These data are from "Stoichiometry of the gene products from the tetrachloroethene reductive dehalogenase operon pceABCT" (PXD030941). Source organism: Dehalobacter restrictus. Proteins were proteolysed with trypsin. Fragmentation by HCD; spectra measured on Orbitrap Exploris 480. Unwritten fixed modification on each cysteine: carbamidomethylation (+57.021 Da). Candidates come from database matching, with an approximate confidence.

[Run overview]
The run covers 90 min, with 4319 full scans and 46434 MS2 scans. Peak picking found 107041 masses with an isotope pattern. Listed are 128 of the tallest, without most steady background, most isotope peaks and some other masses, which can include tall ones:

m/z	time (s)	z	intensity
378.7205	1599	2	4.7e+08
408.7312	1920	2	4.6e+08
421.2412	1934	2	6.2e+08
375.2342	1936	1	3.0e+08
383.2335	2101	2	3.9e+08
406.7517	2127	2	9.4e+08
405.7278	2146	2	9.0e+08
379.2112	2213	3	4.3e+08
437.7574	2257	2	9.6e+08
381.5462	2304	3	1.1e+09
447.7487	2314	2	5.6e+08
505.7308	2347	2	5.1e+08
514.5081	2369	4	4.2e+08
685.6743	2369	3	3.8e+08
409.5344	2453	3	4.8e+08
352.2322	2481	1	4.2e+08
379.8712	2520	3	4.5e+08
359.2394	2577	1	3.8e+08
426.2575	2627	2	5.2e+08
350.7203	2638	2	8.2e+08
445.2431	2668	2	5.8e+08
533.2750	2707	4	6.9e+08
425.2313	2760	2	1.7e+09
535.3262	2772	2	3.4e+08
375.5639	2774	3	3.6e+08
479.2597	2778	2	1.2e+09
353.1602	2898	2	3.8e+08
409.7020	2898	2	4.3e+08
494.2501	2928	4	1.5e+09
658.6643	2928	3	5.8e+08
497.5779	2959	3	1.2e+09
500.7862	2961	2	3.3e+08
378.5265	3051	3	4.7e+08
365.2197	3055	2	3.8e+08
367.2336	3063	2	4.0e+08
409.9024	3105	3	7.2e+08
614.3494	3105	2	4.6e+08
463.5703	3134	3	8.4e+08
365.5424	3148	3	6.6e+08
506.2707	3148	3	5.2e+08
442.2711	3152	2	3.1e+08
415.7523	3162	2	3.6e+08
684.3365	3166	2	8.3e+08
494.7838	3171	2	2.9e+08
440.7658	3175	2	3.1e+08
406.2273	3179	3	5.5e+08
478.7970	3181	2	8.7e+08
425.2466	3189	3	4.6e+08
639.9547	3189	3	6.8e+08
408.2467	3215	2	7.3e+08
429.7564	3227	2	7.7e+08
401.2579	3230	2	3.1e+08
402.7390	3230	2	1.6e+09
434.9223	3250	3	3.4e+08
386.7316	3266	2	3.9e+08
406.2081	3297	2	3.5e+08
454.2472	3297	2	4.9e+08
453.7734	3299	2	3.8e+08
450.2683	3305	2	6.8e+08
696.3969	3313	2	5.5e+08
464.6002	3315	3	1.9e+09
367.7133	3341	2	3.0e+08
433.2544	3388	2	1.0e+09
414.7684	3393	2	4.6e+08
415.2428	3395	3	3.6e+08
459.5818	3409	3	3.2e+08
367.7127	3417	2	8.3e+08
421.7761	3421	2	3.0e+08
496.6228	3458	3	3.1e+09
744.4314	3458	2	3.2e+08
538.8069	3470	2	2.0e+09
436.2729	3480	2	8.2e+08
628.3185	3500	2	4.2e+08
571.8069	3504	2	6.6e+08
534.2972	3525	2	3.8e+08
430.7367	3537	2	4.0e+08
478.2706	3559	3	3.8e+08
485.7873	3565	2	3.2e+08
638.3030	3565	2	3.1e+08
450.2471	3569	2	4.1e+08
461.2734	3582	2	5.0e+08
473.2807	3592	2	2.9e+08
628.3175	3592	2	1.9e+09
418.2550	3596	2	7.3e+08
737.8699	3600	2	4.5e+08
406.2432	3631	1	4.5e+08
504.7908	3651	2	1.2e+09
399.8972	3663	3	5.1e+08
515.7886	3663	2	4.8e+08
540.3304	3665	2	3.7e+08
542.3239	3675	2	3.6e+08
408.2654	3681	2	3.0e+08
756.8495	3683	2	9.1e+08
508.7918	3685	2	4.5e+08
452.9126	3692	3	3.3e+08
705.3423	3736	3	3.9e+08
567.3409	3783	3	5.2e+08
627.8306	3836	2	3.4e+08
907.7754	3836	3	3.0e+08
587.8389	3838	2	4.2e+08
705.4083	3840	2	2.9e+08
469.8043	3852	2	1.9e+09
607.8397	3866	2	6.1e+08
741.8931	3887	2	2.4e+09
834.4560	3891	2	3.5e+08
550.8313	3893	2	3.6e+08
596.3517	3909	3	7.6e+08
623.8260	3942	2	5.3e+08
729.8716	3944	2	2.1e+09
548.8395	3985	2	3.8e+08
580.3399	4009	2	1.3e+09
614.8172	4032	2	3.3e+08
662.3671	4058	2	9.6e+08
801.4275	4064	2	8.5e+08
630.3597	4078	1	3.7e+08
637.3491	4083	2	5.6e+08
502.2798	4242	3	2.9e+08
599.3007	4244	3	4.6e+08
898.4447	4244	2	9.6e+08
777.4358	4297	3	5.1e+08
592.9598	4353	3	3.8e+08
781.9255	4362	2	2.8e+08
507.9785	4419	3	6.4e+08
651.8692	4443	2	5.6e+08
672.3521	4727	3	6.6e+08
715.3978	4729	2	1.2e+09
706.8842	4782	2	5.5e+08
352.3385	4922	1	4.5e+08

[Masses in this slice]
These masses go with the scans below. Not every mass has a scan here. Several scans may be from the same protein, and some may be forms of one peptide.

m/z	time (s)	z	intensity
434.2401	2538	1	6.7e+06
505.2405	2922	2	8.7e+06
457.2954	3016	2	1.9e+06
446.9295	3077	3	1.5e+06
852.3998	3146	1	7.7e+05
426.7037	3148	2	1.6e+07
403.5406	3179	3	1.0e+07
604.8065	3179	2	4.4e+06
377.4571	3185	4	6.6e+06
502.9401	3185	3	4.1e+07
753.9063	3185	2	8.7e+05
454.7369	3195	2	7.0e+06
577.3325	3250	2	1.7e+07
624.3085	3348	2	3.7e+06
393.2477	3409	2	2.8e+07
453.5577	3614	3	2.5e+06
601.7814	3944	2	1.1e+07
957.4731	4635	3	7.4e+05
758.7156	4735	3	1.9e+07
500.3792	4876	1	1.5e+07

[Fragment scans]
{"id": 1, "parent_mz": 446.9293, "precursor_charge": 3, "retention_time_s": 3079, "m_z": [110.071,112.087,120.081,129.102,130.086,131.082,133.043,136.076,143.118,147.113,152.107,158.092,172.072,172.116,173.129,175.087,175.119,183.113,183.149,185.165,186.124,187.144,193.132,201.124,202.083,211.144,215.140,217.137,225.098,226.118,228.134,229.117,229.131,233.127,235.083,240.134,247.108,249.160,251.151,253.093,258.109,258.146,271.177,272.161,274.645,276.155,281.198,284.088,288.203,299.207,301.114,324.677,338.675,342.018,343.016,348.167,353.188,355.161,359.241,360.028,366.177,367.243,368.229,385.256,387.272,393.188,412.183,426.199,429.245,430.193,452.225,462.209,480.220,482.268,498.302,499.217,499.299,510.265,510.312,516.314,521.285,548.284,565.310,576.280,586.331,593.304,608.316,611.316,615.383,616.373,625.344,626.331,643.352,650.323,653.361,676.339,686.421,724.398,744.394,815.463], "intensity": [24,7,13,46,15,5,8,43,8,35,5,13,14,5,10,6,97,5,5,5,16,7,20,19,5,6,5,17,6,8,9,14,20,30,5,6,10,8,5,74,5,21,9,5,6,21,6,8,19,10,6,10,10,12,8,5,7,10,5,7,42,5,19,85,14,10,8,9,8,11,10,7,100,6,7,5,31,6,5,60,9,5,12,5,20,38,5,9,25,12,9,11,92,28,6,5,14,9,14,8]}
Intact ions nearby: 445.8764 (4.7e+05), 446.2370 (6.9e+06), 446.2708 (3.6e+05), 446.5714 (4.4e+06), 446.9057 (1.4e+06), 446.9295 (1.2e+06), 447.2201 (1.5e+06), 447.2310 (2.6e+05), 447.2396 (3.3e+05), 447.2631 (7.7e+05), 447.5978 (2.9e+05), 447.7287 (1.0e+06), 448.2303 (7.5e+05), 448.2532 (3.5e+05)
Ion assignments:
- y1+ +R, 175.119
- y2+ +I, 288.203
- y3+ +V, 387.272
- y4+ +E, 516.314
- y5+ +V, 615.383
- y6+ +A, 686.421
- y7+ +E, 815.463
- b2+ +GK, 186.124
- b3+ +I, 299.207
- b6+ +PQE, 653.361
- b7+ +A, 724.398
- y1-NH3+, 158.092
- y2-NH3+, 271.177
- y4-H2O+, 498.302
- b3-H2O+, 281.198
- immonium R-NH3, 112.087
Possible peptides:
1. GKIPQEAVEVIR [0.99]
Source protein: Adenylosuccinate lyase (GQ588_05365, A0A857DIE7)
Probable co-eluting peptide: DHINLTGSNPLR [z=3] - b2+ 253.093, b3+ 366.177, y3+ 385.256, b4+ 480.220, y4+ 499.299, y5+ 586.331, b5+ 593.304, y6+ 643.352

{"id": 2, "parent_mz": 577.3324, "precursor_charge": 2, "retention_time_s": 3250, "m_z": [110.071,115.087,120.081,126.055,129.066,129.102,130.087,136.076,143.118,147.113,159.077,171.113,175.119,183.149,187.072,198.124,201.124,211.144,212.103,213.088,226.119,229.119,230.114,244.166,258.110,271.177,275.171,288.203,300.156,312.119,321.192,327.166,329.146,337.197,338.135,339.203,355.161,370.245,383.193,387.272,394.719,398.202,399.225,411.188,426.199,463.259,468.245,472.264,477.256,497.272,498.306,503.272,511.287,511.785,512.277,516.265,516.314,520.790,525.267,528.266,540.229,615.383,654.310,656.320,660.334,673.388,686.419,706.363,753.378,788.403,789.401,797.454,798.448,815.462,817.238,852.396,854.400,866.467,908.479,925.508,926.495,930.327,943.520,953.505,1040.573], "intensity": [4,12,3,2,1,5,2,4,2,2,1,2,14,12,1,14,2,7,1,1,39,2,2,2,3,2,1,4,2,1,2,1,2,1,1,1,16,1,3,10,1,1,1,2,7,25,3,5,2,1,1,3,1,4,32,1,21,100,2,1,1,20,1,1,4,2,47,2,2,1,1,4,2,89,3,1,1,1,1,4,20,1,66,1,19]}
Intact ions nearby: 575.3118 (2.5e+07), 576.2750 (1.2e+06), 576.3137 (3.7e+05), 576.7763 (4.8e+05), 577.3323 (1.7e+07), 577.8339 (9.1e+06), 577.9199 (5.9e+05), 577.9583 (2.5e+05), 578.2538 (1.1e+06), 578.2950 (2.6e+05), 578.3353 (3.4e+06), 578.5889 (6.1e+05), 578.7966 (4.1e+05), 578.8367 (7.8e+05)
Relative to scan 1, this peptide measures about 185.12 Da lighter. Recurring here: scan 1's y1+, y2+, y3+, y4+, y5+, y6+ and y7+. Shifted by that mass: scan 1's b6+ to 468.245 (b4+ here).
Ion assignments:
- y1+ +R, 175.119
- y2+ +I, 288.203
- y3+ +V, 387.272
- y4+ +E, 516.314
- y5+ +V, 615.383
- y6+ +A, 686.419
- y7+ +E, 815.462
- y8+ +Q, 943.520
- y8++, 472.264
- y9+ +P, 1040.573
- y9++, 520.790
- b2+ +IP, 211.144
- b3+ +Q, 339.203
- b4+ +E, 468.245
- b8+, 866.467
- y2-NH3+, 271.177
- y3-NH3+, 370.245
- y4-H2O+, 498.306
- y7-H2O+, 797.454
- y8-H2O+, 925.508
- y8-NH3+, 926.495
- y8-H2O++, 463.259
- y9-H2O++, 511.785
- y9-NH3++, 512.277
- b3-H2O+, 321.192
- a2+, 183.149
- int AV-CO, 143.118
- int AV, 171.113
- int PQ-CO, 198.124
- int VE-CO, 201.124
- int PQ, 226.119
- int VE, 229.119
- int QE-CO, 230.114
- int QE, 258.110
- int EAV, 300.156
- int QEA, 329.146
- int PQE, 355.161
- int AVEV, 399.225
- int PQEA, 426.199
- int PQEAV, 525.267
- int PQEAVE, 654.310
Possible peptides:
1. IPQEAVEVIR [0.99]
Source protein: Adenylosuccinate lyase (GQ588_05365, A0A857DIE7)

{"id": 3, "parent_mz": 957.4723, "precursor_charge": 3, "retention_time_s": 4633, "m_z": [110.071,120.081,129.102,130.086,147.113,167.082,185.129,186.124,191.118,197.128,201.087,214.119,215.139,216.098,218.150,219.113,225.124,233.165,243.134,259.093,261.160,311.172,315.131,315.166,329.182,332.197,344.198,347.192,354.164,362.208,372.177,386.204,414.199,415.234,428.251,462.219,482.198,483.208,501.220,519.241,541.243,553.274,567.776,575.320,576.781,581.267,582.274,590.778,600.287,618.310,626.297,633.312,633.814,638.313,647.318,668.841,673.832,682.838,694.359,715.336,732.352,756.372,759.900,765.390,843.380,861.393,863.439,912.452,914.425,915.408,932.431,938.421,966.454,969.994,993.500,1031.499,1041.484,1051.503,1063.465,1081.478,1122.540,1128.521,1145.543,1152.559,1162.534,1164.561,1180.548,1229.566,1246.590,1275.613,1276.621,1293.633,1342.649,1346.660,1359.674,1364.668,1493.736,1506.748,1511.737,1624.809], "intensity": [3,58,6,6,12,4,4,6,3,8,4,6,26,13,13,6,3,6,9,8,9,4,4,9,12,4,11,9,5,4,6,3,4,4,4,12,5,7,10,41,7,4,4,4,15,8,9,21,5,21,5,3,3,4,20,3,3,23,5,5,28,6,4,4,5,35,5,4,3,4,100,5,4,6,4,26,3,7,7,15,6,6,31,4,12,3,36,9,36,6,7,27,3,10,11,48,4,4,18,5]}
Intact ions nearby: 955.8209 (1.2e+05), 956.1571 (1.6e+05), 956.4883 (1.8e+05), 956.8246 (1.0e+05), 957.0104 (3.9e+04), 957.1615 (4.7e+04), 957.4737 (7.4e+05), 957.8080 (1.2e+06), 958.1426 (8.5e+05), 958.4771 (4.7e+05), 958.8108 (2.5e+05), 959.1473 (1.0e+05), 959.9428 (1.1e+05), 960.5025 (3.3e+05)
Ion assignments:
- y1+ +K, 147.113
- y2+ +A, 218.150
- y3+ +E, 347.192
- y4+ +D, 462.219
- y5+ +G, 519.241
- y6+ +V, 618.310
- y7+ +N, 732.352
- y8+ +E, 861.393
- y9+ +A, 932.431
- y10+ +V, 1031.499
- y11+ +N, 1145.543
- y12+ +T, 1246.590
- y13+ +L, 1359.674
- y14+ +F, 1506.748
- b2+ +EI, 243.134
- b3+ +E, 372.177
- b4+ +E, 501.220
- b5+ +V, 600.287
- b8+ +TQH, 966.454
- b9+ +D, 1081.478
- b9++, 541.243
- b10+ +V, 1180.548
- b10++, 590.778
- b11+ +L, 1293.633
- b11++, 647.318
- b12+ +A, 1364.668
- b12++, 682.838
- b13+ +F, 1511.737
- b13++, 756.372
- b14+ +L, 1624.809
- b15++ +T, 863.439
- b17++ +NV, 969.994
- y1-H2O+, 129.102
- y1-NH3+, 130.086
- y3-H2O+, 329.182
- y8-H2O+, 843.380
- y9-H2O+, 914.425
- y9-NH3+, 915.408
- y11-NH3+, 1128.521
- y12-NH3+, 1229.566
- y13-NH3+, 1342.649
- b2-H2O+, 225.124
- b3-H2O+, 354.164
- b4-H2O+, 483.208
- b5-H2O+, 582.274
- b9-H2O+, 1063.465
- b10-H2O+, 1162.534
- b11-H2O+, 1275.613
- b11-H2O++, 638.313
- b12-H2O+, 1346.660
- b12-H2O++, 673.832
- b13-H2O+, 1493.736
- a2+, 215.139
- a10+, 1152.559
- int LA, 185.129
- int NV-CO, 186.124
- int AF-CO, 191.118
- int AE, 201.087
- int NV, 214.119
- int TN, 216.098
- int AF, 219.113
- int FL-CO, 233.165
- int EE, 259.093
- int FL, 261.160
- int AEN, 315.131
- int TNV, 315.166
- int LAF, 332.197
- int FLT-H2O, 344.198
- int FLT, 362.208
- int TNVA, 386.204
- int NVAE, 414.199
- int LTNV, 428.251
- int TQHD, 482.198
- immonium H, 110.071
- immonium F, 120.081
- b11-H2O+ isotope, 1276.621
Possible peptides:
1. EIEEVTQHDVLAFLTNVAENVGDEAK [0.99]
Source protein: Adenylosuccinate lyase (GQ588_05365, A0A857DIE7)

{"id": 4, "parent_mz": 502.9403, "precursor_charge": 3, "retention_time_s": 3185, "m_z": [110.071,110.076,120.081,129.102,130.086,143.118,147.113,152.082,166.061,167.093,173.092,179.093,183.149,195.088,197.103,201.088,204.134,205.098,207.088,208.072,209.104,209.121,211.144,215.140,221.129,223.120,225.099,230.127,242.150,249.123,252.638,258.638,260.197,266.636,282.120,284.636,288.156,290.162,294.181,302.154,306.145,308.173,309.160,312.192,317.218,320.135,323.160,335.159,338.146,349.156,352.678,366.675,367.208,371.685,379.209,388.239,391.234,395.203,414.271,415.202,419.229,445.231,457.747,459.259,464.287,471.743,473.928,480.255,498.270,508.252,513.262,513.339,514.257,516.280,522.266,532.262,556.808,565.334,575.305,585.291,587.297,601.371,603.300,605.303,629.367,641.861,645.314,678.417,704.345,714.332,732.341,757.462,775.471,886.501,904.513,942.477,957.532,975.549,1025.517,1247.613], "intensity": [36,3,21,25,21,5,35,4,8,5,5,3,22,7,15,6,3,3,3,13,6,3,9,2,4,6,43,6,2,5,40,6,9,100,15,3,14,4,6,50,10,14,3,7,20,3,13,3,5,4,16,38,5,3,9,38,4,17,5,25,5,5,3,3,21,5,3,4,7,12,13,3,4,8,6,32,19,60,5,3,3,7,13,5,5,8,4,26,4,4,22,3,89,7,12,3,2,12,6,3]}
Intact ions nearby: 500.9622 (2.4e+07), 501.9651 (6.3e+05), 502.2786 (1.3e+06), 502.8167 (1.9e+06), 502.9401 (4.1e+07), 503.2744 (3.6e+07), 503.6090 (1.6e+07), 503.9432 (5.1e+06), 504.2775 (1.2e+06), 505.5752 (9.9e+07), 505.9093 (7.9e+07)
Ion assignments:
- y1+ +K, 147.113
- y2+ +L, 260.197
- y3+ +G, 317.218
- y4+ +F, 464.287
- y5+ +T, 565.334
- y6+ +I, 678.417
- y7+ +P, 775.471
- y7++, 388.239
- y8+ +E, 904.513
- y9+ +A, 975.549
- y10++ +H, 556.808
- y12++ +GI, 641.861
- y13+++ +H, 473.928
- b2+ +SH, 225.099
- b3+ +G, 282.120
- b4+ +I, 395.203
- b5+ +H, 532.262
- b5++, 266.636
- b6+ +A, 603.300
- b6++, 302.154
- b7+ +E, 732.341
- b7++, 366.675
- b8++ +P, 415.202
- b9+ +I, 942.477
- b9++, 471.743
- b10++ +T, 522.266
- b12+ +FG, 1247.613
- y1-H2O+, 129.102
- y1-NH3+, 130.086
- y7-H2O+, 757.462
- y8-H2O+, 886.501
- y9-H2O+, 957.532
- b2-H2O+, 207.088
- b5-H2O+, 514.257
- b6-H2O+, 585.291
- b7-H2O+, 714.332
- b10-H2O+, 1025.517
- b10-H2O++, 513.262
- a2+, 197.103
- a4+, 367.208
- a6+, 575.305
- a7+, 704.345
- int HG-CO, 167.093
- int AE-CO, 173.092
- int PI-CO, 183.149
- int HG, 195.088
- int AE, 201.088
- int FG, 205.098
- int HA, 209.104
- int PI, 211.144
- int IT, 215.140
- int TF-CO, 221.129
- int TF, 249.123
- int PIT-H2O, 294.181
- int TFG, 306.145
- int HGI, 308.173
- int PIT, 312.192
- int HAE-H2O, 320.135
- int HAE, 338.146
- int GIHA, 379.209
- int ITFG, 419.229
- int HGIH, 445.231
- int PITF, 459.259
- int PITFG, 516.280
- int PITFGL, 629.367
- immonium H, 110.071
- immonium F, 120.081
Possible peptides:
1. SHGIHAEPITFGLK [0.99]
Source protein: Adenylosuccinate lyase (GQ588_05365, A0A857DIE7)

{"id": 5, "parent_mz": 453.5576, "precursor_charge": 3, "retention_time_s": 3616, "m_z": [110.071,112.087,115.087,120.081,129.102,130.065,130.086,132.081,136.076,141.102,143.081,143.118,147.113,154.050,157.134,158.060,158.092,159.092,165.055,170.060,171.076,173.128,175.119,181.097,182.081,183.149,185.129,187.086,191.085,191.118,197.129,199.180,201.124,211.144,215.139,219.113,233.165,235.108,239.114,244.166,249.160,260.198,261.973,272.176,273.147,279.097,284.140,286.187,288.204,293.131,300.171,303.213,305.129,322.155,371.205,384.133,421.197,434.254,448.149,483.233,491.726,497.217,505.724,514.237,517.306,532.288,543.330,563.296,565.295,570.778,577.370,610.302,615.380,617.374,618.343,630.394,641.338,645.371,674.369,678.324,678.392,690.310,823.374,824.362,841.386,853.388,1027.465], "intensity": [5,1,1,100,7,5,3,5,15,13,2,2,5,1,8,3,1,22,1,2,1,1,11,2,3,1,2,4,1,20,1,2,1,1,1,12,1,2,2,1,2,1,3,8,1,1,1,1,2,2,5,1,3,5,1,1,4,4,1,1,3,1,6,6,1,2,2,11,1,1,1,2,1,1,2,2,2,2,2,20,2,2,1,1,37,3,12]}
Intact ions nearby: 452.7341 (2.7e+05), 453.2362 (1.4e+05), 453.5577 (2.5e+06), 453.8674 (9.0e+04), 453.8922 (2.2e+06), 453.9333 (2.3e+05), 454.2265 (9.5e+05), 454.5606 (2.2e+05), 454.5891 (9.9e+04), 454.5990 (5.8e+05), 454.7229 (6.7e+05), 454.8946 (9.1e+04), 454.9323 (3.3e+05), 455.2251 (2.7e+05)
Ion assignments:
- y1+ +R, 175.119
- y2+ +K, 303.213
- y3+ +M, 434.254
- y4+ +E, 563.296
- y5+ +D, 678.324
- y6+ +Y, 841.386
- y6++, 421.197
- y7+ +W, 1027.465
- y7++, 514.237
- y8++ +L, 570.778
- b2+ +FA, 219.113
- y1-NH3+, 158.092
- y2-NH3+, 286.187
- y4-H2O++, 273.147
- y6-H2O+, 823.374
- y6-NH3+, 824.362
- y7-NH3++, 505.724
- a2+, 191.118
- int AL-CO, 157.134
- int AL, 185.129
- int LW-CO, 272.176
- int YD, 279.097
- int LW, 300.171
- int ALW, 371.205
- immonium R-NH3, 112.087
- immonium F, 120.081
- immonium Y, 136.076
- immonium W, 159.092
Possible peptides:
1. FALWYDEMKR [0.99]
Source protein: Adenylosuccinate lyase (GQ588_05365, A0A857DIE7)

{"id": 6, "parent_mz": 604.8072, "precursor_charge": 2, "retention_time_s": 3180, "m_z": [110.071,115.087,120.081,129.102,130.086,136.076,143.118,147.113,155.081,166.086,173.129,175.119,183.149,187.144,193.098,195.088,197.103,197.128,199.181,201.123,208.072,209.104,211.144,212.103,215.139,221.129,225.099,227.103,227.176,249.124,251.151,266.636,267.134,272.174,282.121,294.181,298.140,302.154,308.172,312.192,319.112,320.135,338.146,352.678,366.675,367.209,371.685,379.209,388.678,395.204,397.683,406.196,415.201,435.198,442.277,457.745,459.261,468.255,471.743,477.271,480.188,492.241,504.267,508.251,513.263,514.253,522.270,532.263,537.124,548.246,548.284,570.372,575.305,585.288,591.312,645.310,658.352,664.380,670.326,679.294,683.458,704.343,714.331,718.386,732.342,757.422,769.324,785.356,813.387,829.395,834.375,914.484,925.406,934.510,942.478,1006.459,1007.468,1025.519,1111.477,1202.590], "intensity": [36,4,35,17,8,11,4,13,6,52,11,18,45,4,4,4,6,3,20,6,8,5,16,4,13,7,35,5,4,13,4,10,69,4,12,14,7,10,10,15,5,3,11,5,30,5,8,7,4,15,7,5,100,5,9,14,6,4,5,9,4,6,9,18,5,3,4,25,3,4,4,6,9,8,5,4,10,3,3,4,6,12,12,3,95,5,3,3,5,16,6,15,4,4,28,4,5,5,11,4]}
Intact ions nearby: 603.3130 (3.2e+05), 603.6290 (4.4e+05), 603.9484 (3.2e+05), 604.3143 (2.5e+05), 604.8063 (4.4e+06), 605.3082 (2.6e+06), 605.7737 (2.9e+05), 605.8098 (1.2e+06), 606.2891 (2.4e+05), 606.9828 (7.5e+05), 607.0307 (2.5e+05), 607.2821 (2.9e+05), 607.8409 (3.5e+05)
Relative to scan 4, the neutral mass is about 298.20 Da lighter. Shared peaks include scan 4's b5++, b6++, b7+, b7++, b8++, b9+, b9++ and b10++. Moved by the same mass: that scan's y4+ to 166.086 (y1+ here), y5+ to 267.134 (y2+ here), y7+ to 477.271 (y4+ here).
Ion assignments:
- y1+ +F, 166.086
- y2+ +T, 267.134
- y4+ +PI, 477.271
- b2+ +SH, 225.099
- b3+ +G, 282.121
- b4+ +I, 395.204
- b5+ +H, 532.263
- b5++, 266.636
- b6++ +A, 302.154
- b7+ +E, 732.342
- b7++, 366.675
- b8+ +P, 829.395
- b8++, 415.201
- b9+ +I, 942.478
- b9++, 471.743
- b10++ +T, 522.270
- y2-H2O+, 249.124
- y4-H2O+, 459.261
- b5-H2O+, 514.253
- b6-H2O+, 585.288
- b7-H2O+, 714.331
- b8-H2O++, 406.196
- b10-H2O+, 1025.519
- b10-H2O++, 513.263
- a2+, 197.103
- a4+, 367.209
- a5+, 504.267
- a7+, 704.343
- a9+, 914.484
- int PI-CO, 183.149
- int IT-CO, 187.144
- int HG, 195.088
- int IT-H2O, 197.128
- int HA, 209.104
- int PI, 211.144
- int IT, 215.139
- int EP, 227.103
- int IH, 251.151
- int PIT-H2O, 294.181
- int AEP, 298.140
- int HGI, 308.172
- int PIT, 312.192
- int HAE-H2O, 320.135
- int HAE, 338.146
- int GIHA, 379.209
- int HAEP, 435.198
- immonium H, 110.071
- immonium F, 120.081
Possible peptides:
1. SHGIHAEPITF [0.99]
Source protein: Adenylosuccinate lyase (GQ588_05365, A0A857DIE7)

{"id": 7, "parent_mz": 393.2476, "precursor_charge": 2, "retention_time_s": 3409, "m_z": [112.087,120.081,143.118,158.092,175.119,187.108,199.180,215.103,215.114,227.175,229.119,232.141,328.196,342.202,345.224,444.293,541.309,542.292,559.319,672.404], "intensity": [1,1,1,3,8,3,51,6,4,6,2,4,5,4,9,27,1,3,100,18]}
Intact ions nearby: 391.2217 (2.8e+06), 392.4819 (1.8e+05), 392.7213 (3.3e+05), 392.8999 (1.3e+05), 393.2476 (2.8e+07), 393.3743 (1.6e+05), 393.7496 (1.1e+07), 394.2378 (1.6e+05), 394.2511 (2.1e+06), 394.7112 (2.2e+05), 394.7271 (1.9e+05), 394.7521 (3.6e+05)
Ion assignments:
- y1+ +R, 175.119
- y2+ +G, 232.141
- y3+ +L, 345.224
- y4+ +V, 444.293
- y5+ +D, 559.319
- y6+ +I, 672.404
- b2+ +LI, 227.175
- b3+ +D, 342.202
- y1-NH3+, 158.092
- y2-NH3+, 215.114
- y3-NH3+, 328.196
- y5-H2O+, 541.309
- y5-NH3+, 542.292
- a2+, 199.180
- int DV-CO, 187.108
- int DV, 215.103
- int ID, 229.119
- immonium R-NH3, 112.087
Possible peptides:
1. LIDVLGR [0.99]
Source protein: Adenylosuccinate lyase (GQ588_05365, A0A857DIE7)

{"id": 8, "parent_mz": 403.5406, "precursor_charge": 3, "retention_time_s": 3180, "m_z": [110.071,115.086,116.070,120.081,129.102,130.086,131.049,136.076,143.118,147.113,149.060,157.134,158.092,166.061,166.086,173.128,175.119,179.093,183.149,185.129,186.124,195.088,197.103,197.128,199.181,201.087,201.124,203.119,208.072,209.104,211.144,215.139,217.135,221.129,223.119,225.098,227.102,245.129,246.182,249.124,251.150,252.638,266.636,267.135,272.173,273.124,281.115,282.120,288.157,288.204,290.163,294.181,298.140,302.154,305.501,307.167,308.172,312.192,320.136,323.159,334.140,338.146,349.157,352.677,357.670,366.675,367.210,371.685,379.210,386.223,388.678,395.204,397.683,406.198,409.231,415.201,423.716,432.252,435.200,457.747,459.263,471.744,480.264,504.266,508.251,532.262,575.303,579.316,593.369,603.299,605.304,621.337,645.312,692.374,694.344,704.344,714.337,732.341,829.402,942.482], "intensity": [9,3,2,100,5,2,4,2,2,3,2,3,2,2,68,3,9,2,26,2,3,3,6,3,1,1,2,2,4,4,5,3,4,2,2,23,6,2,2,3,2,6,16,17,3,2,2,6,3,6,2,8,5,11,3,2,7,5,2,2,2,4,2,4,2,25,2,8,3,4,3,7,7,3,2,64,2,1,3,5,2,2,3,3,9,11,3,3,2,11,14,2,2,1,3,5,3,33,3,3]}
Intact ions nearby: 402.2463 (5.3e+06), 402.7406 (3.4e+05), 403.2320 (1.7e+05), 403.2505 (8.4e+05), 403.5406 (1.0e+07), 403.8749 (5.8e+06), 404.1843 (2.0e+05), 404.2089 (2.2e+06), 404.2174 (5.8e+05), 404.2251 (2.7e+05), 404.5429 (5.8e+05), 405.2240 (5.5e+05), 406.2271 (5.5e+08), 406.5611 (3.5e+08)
Same neutral mass as scan 6, in a different charge state and at about the same time. The peaks in common include scan 6's b7+, b7++, b8+, b8++, b9+, b9++, y1+ and y2+.
Ion assignments:
- y1+ +F, 166.086
- y2+ +T, 267.135
- b2+ +SH, 225.098
- b3+ +G, 282.120
- b4+ +I, 395.204
- b5+ +H, 532.262
- b5++, 266.636
- b6+ +A, 603.299
- b6++, 302.154
- b7+ +E, 732.341
- b7++, 366.675
- b8+ +P, 829.402
- b8++, 415.201
- b9+ +I, 942.482
- b9++, 471.744
- y2-H2O+, 249.124
- y4-H2O+, 459.263
- b7-H2O+, 714.337
- b7-H2O++, 357.670
- b8-H2O++, 406.198
- a2+, 197.103
- a4+, 367.210
- a5+, 504.266
- a6+, 575.303
- a7+, 704.344
- int PI-CO, 183.149
- int HG, 195.088
- int IT-H2O, 197.128
- int AE, 201.087
- int HA, 209.104
- int PI, 211.144
- int IT, 215.139
- int EP, 227.102
- int IH, 251.150
- int PIT-H2O, 294.181
- int AEP, 298.140
- int HGI, 308.172
- int PIT, 312.192
- int HAE-H2O, 320.136
- int HAE, 338.146
- int GIHA, 379.210
- int HAEP, 435.200
- immonium H, 110.071
- immonium F, 120.081
Possible peptides:
1. SHGIHAEPITF [0.99]
Source protein: Adenylosuccinate lyase (GQ588_05365, A0A857DIE7)

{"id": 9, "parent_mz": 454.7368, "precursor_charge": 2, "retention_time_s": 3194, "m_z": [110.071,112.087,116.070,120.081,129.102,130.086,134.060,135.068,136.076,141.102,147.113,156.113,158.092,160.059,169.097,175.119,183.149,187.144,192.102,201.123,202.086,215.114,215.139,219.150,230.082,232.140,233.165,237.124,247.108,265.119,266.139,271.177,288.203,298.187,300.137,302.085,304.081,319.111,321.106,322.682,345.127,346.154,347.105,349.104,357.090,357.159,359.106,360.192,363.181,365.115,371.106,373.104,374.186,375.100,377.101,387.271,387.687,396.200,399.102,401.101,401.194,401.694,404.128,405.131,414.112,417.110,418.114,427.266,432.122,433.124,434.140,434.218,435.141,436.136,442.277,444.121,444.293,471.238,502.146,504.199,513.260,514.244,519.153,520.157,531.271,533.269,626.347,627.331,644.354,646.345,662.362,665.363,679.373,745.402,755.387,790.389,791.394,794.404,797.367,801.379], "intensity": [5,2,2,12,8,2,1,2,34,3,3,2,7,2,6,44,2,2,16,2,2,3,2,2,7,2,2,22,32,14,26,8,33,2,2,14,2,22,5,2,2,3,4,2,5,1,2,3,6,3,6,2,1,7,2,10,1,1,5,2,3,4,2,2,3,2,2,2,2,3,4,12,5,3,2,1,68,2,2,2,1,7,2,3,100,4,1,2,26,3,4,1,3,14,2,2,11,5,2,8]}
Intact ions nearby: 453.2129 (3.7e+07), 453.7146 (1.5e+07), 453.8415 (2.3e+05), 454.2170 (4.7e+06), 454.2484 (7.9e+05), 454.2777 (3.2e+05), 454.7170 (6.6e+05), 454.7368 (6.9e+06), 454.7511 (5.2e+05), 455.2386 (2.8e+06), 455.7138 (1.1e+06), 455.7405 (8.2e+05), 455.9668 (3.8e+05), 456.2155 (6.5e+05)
Ion assignments:
- y1+ +R, 175.119
- y2+ +G, 232.140
- y3+ +M, 363.181
- y4+ +A, 434.218
- y5+ +P, 531.271
- y5++, 266.139
- y6+ +L, 644.354
- y6++, 322.682
- y7+ +T, 745.402
- b2+ +YT, 265.119
- y1-NH3+, 158.092
- y2-NH3+, 215.114
- y3-NH3+, 346.154
- y5-NH3+, 514.244
- y6-NH3+, 627.331
- b2-H2O+, 247.108
- b3-H2O+, 360.192
- a2+, 237.124
- int PA-CO, 141.102
- int PA, 169.097
- int TL-CO, 187.144
- int TL, 215.139
- int PAM, 300.137
- int PAMG, 357.159
- immonium R-NH3, 112.087
- immonium Y, 136.076
Possible peptides:
1. YTLPAMGR [0.99]
Source protein: Adenylosuccinate lyase (GQ588_05365, A0A857DIE7)

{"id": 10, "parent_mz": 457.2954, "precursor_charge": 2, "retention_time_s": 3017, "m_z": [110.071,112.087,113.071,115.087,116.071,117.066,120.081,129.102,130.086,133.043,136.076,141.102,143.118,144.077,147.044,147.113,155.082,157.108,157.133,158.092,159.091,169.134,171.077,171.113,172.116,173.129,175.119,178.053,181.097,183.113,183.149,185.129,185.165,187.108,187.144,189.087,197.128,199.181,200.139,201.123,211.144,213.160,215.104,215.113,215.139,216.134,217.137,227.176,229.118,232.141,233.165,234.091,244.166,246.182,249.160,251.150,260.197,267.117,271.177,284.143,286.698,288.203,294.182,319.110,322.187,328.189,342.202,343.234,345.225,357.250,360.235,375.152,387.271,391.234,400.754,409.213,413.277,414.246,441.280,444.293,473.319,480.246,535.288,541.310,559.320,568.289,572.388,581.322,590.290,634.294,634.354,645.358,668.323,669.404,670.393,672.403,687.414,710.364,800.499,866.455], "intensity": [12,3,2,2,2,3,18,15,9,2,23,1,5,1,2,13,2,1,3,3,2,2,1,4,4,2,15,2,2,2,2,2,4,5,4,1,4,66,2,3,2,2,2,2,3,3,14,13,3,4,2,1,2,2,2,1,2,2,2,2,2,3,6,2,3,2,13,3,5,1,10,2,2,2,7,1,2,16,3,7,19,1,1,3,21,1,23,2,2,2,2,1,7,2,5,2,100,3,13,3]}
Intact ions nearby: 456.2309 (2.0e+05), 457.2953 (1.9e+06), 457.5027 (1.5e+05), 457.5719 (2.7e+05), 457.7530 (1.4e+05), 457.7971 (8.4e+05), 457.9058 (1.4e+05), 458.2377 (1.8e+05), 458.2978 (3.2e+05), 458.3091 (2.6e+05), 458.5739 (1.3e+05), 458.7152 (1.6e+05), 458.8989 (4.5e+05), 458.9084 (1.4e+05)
Relative to scan 7, the neutral mass is about 128.10 Da heavier. Recurring here: scan 7's b2+ and b3+. Moved by the same mass: scan 7's y2+ to 360.235 (y3+ here), y3+ to 473.319 (y4+ here), y4+ to 572.388 (y5+ here), y5+ to 687.414 (y6+ here), y6+ to 800.499 (y7+ here).
Ion assignments:
- y1+ +K, 147.113
- y3+ +GR, 360.235
- y4+ +L, 473.319
- y5+ +V, 572.388
- y5++, 286.698
- y6+ +D, 687.414
- y7+ +I, 800.499
- y7++, 400.754
- b2+ +LI, 227.176
- b3+ +D, 342.202
- y1-H2O+, 129.102
- y1-NH3+, 130.086
- y6-H2O+, 669.404
- y6-NH3+, 670.393
- a2+, 199.181
- int LG-CO, 143.118
- int LG, 171.113
- int VL-CO, 185.165
- int DV-CO, 187.108
- int ID-CO, 201.123
- int VL, 213.160
- int DV, 215.104
- int ID, 229.118
- int IDV, 328.189
- immonium R-NH3, 112.087
Possible peptides:
1. LIDVLGRK [0.95]
Source protein: Adenylosuccinate lyase (GQ588_05365, A0A857DIE7)

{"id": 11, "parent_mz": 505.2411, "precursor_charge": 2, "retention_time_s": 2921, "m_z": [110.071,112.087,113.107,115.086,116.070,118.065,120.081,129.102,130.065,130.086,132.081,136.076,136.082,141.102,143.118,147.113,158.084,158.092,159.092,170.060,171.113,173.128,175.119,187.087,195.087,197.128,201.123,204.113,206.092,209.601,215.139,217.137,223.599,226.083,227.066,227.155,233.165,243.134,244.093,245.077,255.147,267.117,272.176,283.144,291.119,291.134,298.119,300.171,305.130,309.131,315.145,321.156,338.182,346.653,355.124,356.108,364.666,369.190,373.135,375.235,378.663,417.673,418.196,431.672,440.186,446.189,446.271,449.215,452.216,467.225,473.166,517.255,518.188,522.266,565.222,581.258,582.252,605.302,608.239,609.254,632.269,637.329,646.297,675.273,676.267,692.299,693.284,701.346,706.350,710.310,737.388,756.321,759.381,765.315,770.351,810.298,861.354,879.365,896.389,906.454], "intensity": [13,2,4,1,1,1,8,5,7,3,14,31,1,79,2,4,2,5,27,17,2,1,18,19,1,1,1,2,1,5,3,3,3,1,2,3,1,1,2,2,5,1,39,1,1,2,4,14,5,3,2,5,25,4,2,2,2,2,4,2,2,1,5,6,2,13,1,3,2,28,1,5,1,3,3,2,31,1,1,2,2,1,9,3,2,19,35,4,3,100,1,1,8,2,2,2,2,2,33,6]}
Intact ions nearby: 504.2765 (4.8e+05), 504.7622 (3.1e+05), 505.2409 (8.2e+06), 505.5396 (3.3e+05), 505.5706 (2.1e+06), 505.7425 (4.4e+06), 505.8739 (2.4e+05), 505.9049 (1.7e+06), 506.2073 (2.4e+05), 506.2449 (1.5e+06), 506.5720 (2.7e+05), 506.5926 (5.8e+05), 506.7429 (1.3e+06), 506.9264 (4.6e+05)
Ion assignments:
- y1+ +R, 175.119
- y2+ +Y, 338.182
- y3+ +E, 467.225
- y4+ +D, 582.252
- y5+ +Q, 710.310
- y6+ +W, 896.389
- b2+ +IW, 300.171
- y1-NH3+, 158.092
- y2-NH3+, 321.156
- y3-H2O+, 449.215
- y4-NH3+, 565.222
- y5-H2O+, 692.299
- y5-NH3+, 693.284
- y5-H2O++, 346.653
- y6-NH3+, 879.365
- y6-NH3++, 440.186
- a2+, 272.176
- int DE-H2O, 227.066
- int QD, 244.093
- int DE, 245.077
- int WQ, 315.145
- int QDE-H2O, 355.124
- int QDE, 373.135
- immonium R-NH3, 112.087
- immonium Y, 136.076
- immonium W, 159.092
Possible peptides:
1. IWQDEYR [0.99]
Source protein: Adenylosuccinate lyase (GQ588_05365, A0A857DIE7)
Probable co-eluting peptide: HGNHYFIEMNPR [z=3] - b2+ 195.087, b3+ 309.131, b4+ 446.189, y4+ 517.255, b5+ 609.254, y5+ 646.297, b6+ 756.321, y6+ 759.381, y7+ 906.454

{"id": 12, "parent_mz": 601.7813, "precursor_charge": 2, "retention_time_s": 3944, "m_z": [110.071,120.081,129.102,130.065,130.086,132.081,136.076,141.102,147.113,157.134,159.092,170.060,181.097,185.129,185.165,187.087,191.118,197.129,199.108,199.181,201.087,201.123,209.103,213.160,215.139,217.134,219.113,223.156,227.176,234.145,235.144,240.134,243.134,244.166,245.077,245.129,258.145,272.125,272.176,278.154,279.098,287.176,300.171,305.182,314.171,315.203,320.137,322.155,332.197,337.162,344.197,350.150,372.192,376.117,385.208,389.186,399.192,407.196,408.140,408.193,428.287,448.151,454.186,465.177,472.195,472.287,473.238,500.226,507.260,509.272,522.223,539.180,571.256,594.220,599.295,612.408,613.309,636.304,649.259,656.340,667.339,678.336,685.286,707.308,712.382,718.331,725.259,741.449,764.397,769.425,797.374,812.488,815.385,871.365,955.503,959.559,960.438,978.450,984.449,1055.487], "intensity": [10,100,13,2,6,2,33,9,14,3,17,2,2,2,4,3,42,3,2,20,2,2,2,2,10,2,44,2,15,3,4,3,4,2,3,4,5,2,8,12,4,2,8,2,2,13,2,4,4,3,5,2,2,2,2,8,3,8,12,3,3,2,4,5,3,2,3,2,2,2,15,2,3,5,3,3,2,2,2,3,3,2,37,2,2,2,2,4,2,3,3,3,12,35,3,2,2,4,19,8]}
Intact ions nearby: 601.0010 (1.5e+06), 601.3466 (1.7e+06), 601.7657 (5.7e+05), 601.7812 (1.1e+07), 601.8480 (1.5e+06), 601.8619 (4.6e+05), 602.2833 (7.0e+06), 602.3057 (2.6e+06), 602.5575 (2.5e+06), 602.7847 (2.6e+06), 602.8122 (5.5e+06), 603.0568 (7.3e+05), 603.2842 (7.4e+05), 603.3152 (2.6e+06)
Compared with scan 5, this peptide measures about 156.10 Da lighter. Shared peaks include that scan's b2+. Moved by the same mass: scan 5's y2+ to 147.113 (y1+ here), y3+ to 278.154 (y2+ here), y4+ to 407.196 (y3+ here), y5+ to 522.223 (y4+ here), y6+ to 685.286 (y5+ here).
Ion assignments:
- y1+ +K, 147.113
- y2+ +M, 278.154
- y3+ +E, 407.196
- y4+ +D, 522.223
- y5+ +Y, 685.286
- y6+ +W, 871.365
- y7+ +L, 984.449
- y8+ +A, 1055.487
- b2+ +FA, 219.113
- b3+ +L, 332.197
- y1-H2O+, 129.102
- y1-NH3+, 130.086
- y3-H2O+, 389.186
- a2+, 191.118
- int AL-CO, 157.134
- int AL, 185.129
- int DE, 245.077
- int LW-CO, 272.176
- int YD, 279.098
- int LW, 300.171
- int WY-CO, 322.155
- int WY, 350.150
- int DEM, 376.117
- int YDE, 408.140
- int WYD, 465.177
- int YDEM, 539.180
- int WYDE, 594.220
- immonium F, 120.081
- immonium Y, 136.076
- immonium W, 159.092
Possible peptides:
1. FALWYDEMK [0.99]
Source protein: Adenylosuccinate lyase (GQ588_05365, A0A857DIE7)

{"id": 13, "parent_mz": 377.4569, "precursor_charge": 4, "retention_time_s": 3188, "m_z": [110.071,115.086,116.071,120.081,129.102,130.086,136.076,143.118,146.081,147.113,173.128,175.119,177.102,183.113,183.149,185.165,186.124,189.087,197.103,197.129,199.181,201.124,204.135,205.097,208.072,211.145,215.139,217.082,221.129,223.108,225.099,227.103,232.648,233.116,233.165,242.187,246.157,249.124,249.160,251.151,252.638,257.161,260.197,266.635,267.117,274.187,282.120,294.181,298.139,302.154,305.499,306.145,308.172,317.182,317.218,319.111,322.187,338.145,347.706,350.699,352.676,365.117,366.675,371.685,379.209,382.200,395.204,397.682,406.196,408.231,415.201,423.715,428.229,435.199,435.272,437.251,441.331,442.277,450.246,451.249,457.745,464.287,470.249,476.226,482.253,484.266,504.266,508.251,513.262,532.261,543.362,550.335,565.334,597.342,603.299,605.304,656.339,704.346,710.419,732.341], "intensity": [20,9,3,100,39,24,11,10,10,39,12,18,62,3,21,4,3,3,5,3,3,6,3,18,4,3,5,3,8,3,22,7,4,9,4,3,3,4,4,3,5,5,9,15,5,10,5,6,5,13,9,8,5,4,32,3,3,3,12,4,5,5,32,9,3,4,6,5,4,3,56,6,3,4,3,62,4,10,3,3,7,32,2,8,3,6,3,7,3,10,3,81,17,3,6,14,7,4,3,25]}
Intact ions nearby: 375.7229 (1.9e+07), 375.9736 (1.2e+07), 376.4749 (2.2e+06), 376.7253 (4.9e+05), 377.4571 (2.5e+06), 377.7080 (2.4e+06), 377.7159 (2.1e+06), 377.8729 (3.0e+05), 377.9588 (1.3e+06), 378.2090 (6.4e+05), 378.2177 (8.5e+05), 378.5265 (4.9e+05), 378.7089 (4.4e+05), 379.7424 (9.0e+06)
The same neutral mass as scan 4, in a different charge state and at about the same time. Shared peaks include scan 4's b7+, b7++, b8++, y1+, y2+, y3+, y4+ and y5+.
Ion assignments:
- y1+ +K, 147.113
- y2+ +L, 260.197
- y3+ +G, 317.218
- y4+ +F, 464.287
- y4++, 232.648
- y5+ +T, 565.334
- b2+ +SH, 225.099
- b3+ +G, 282.120
- b4+ +I, 395.204
- b5+ +H, 532.261
- b5++, 266.635
- b6+ +A, 603.299
- b6++, 302.154
- b7+ +E, 732.341
- b7++, 366.675
- b8++ +P, 415.201
- y1-H2O+, 129.102
- y1-NH3+, 130.086
- y2-H2O+, 242.187
- b8-H2O++, 406.196
- b10-H2O++, 513.262
- a2+, 197.103
- a5+, 504.266
- a7+, 704.346
- int FG-CO, 177.102
- int PI-CO, 183.149
- int IT-H2O, 197.129
- int FG, 205.097
- int PI, 211.145
- int IT, 215.139
- int TF-CO, 221.129
- int EP, 227.103
- int TF, 249.124
- int IH, 251.151
- int AEP, 298.139
- int TFG, 306.145
- int HGI, 308.172
- int IHA, 322.187
- int HAE, 338.145
- int GIHA, 379.209
- int HAEP, 435.199
- immonium H, 110.071
- immonium F, 120.081
Possible peptides:
1. SHGIHAEPITFGLK [0.99]
Source protein: Adenylosuccinate lyase (GQ588_05365, A0A857DIE7)

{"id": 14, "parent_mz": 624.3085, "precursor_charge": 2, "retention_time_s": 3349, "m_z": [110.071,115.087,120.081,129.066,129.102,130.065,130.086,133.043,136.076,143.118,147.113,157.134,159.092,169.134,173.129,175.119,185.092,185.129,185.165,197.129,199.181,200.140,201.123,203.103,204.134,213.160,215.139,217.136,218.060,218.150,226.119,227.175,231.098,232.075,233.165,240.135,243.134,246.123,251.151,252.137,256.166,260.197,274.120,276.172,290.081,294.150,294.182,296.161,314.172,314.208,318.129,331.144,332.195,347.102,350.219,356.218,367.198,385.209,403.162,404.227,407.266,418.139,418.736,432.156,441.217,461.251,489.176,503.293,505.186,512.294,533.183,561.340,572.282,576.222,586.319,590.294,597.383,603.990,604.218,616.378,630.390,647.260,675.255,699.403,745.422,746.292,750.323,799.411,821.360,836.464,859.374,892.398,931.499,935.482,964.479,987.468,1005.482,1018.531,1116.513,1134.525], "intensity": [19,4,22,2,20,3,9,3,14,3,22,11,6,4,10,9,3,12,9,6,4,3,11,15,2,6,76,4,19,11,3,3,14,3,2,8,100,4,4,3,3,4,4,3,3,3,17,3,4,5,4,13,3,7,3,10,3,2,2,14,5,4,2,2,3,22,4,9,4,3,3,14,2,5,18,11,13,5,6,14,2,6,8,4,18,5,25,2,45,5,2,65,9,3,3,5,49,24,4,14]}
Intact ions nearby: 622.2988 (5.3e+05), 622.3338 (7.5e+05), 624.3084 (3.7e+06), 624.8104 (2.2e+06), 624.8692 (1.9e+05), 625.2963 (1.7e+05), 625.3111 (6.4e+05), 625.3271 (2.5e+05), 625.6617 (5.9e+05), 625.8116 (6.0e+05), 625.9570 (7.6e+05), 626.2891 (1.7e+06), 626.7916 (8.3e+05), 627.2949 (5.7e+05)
Ion assignments:
- y1+ +K, 147.113
- y2+ +A, 218.150
- y3+ +W, 404.227
- y4+ +G, 461.251
- y5+ +E, 590.294
- y6+ +C, 750.323
- y7+ +A, 821.360
- y8+ +A, 892.398
- y9+ +I, 1005.482
- y10+ +E, 1134.525
- b2+ +IE, 243.134
- b3+ +I, 356.218
- y1-H2O+, 129.102
- y1-NH3+, 130.086
- y2-H2O+, 200.140
- y2-NH3+, 201.123
- y5-H2O+, 572.282
- y9-H2O+, 987.468
- y10-H2O+, 1116.513
- a2+, 215.139
- int IA-CO, 157.134
- int IA, 185.129
- int AC, 232.075
- int IAA, 256.166
- int CE, 290.081
- int EIA-H2O, 296.161
- int EIA, 314.172
- int CEG, 347.102
- int EIAA, 385.209
- int ACEG, 418.139
- int AACE, 432.156
- int CEGW, 533.183
- immonium C(cam), 133.043
- immonium W, 159.092
Possible peptides:
1. IEIAACEGWAK [0.99]
Source protein: Adenylosuccinate lyase (GQ588_05365, A0A857DIE7)

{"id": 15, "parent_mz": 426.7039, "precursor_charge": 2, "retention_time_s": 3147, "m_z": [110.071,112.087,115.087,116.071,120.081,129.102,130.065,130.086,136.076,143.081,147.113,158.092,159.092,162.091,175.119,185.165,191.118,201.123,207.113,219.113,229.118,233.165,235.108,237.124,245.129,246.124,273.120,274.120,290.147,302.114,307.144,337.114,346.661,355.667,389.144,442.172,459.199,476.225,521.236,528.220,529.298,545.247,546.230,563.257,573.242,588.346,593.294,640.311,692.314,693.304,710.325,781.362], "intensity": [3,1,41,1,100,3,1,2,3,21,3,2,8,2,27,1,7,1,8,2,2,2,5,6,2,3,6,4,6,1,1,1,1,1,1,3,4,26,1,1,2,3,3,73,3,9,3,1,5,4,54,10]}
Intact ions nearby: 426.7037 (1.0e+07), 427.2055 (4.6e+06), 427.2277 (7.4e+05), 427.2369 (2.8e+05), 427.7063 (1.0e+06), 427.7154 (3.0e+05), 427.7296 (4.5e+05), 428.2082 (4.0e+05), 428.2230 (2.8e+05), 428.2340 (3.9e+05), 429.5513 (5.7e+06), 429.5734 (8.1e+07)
Ion assignments:
- y1+ +R, 175.119
- y3+ +WD, 476.225
- y5+ +FS, 710.325
- y5++, 355.667
- y6+ +A, 781.362
- b2+ +AA, 143.081
- b3+ +F, 290.147
- b5+ +SW, 563.257
- y1-NH3+, 158.092
- y2-NH3+, 273.120
- y3-NH3+, 459.199
- y4-NH3+, 546.230
- y5-H2O+, 692.314
- y5-NH3+, 693.304
- y5-H2O++, 346.661
- b5-H2O+, 545.247
- a2+, 115.087
- int AF-CO, 191.118
- int FS-CO, 207.113
- int AF, 219.113
- int FS, 235.108
- int SW-CO, 246.124
- int SW, 274.120
- int WD, 302.114
- int SWD, 389.144
- immonium R-NH3, 112.087
- immonium F, 120.081
- immonium W, 159.092
Possible peptides:
1. AAFSWDR [0.99]
Source protein: Adenylosuccinate lyase (GQ588_05365, A0A857DIE7)

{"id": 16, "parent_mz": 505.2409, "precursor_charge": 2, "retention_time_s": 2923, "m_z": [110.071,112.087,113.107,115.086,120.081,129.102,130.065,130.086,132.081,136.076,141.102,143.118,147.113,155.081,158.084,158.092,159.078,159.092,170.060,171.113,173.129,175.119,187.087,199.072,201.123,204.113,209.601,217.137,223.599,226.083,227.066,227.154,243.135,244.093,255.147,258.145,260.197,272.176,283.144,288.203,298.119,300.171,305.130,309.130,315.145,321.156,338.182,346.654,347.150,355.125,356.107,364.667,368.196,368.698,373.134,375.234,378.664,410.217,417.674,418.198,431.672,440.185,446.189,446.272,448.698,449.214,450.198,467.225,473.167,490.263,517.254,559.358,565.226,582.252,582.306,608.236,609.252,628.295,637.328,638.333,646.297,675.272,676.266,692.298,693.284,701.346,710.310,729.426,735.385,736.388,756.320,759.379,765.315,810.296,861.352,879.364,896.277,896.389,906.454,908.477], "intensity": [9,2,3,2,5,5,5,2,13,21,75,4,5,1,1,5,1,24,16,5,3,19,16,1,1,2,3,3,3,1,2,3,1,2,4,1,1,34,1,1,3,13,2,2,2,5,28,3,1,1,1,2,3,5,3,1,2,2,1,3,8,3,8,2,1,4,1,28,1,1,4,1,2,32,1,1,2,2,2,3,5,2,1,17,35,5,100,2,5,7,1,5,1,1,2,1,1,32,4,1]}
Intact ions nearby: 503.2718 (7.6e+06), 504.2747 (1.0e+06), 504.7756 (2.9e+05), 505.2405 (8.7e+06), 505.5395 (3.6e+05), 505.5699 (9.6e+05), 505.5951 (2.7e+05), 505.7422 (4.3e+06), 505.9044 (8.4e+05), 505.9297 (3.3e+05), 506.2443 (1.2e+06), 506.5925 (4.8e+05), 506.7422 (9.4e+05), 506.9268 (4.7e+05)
The same precursor as scan 11 and at about the same time. Shared peaks include scan 11's b2+, y1+, y2+, y3+, y4+, y5+ and y6+.
Ion assignments:
- y1+ +R, 175.119
- y2+ +Y, 338.182
- y3+ +E, 467.225
- y4+ +D, 582.252
- y5+ +Q, 710.310
- y6+ +W, 896.389
- y6++, 448.698
- b2+ +IW, 300.171
- y1-NH3+, 158.092
- y2-NH3+, 321.156
- y3-H2O+, 449.214
- y3-NH3+, 450.198
- y4-NH3+, 565.226
- y5-H2O+, 692.298
- y5-NH3+, 693.284
- y5-H2O++, 346.654
- y6-NH3+, 879.364
- y6-NH3++, 440.185
- b3-H2O+, 410.217
- a2+, 272.176
- int QD, 244.093
- int WQ, 315.145
- int QDE-H2O, 355.125
- int QDE, 373.134
- immonium R-NH3, 112.087
- immonium Y, 136.076
- immonium W, 159.092
Possible peptides:
1. IWQDEYR [0.99]
Source protein: Adenylosuccinate lyase (GQ588_05365, A0A857DIE7)
Probable co-eluting peptide: HGNHYFIEMNPR [z=3] - b3+ 309.130, b4+ 446.189, y4+ 517.254, b5+ 609.252, y5+ 646.297, b6+ 756.320, y6+ 759.379, y7+ 906.454

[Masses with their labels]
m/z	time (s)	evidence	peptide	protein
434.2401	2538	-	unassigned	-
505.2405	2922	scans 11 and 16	IWQDEYR	Adenylosuccinate lyase (A0A857DIE7)
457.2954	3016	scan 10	LIDVLGRK	Adenylosuccinate lyase (A0A857DIE7)
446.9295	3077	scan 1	GKIPQEAVEVIR	Adenylosuccinate lyase (A0A857DIE7)
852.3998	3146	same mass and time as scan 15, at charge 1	AAFSWDR	Adenylosuccinate lyase (A0A857DIE7)
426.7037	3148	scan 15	AAFSWDR	Adenylosuccinate lyase (A0A857DIE7)
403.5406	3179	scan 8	SHGIHAEPITF	Adenylosuccinate lyase (A0A857DIE7)
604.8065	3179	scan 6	SHGIHAEPITF	Adenylosuccinate lyase (A0A857DIE7)
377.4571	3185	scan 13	SHGIHAEPITFGLK	Adenylosuccinate lyase (A0A857DIE7)
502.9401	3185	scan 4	SHGIHAEPITFGLK	Adenylosuccinate lyase (A0A857DIE7)
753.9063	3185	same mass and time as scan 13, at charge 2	SHGIHAEPITFGLK	Adenylosuccinate lyase (A0A857DIE7)
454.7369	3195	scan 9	YTLPAMGR	Adenylosuccinate lyase (A0A857DIE7)
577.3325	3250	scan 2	IPQEAVEVIR	Adenylosuccinate lyase (A0A857DIE7)
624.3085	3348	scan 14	IEIAACEGWAK	Adenylosuccinate lyase (A0A857DIE7)
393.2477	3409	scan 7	LIDVLGR	Adenylosuccinate lyase (A0A857DIE7)
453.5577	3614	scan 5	FALWYDEMKR	Adenylosuccinate lyase (A0A857DIE7)
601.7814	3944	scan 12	FALWYDEMK	Adenylosuccinate lyase (A0A857DIE7)
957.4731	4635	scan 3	EIEEVTQHDVLAFLTNVAENVGDEAK	Adenylosuccinate lyase (A0A857DIE7)
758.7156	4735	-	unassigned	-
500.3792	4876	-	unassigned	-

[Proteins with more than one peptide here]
- Scans 1, 2, 3, 4, 5, 6, 7, 8, 9, 10, 11, 12, 13, 14, 15 and 16: 13 peptides of Adenylosuccinate lyase (GQ588_05365, A0A857DIE7). These scans cover residues 5-19, 26-36, 38-49, 52-58, 61-86, 120-127 and 140-163 of its 432 residues.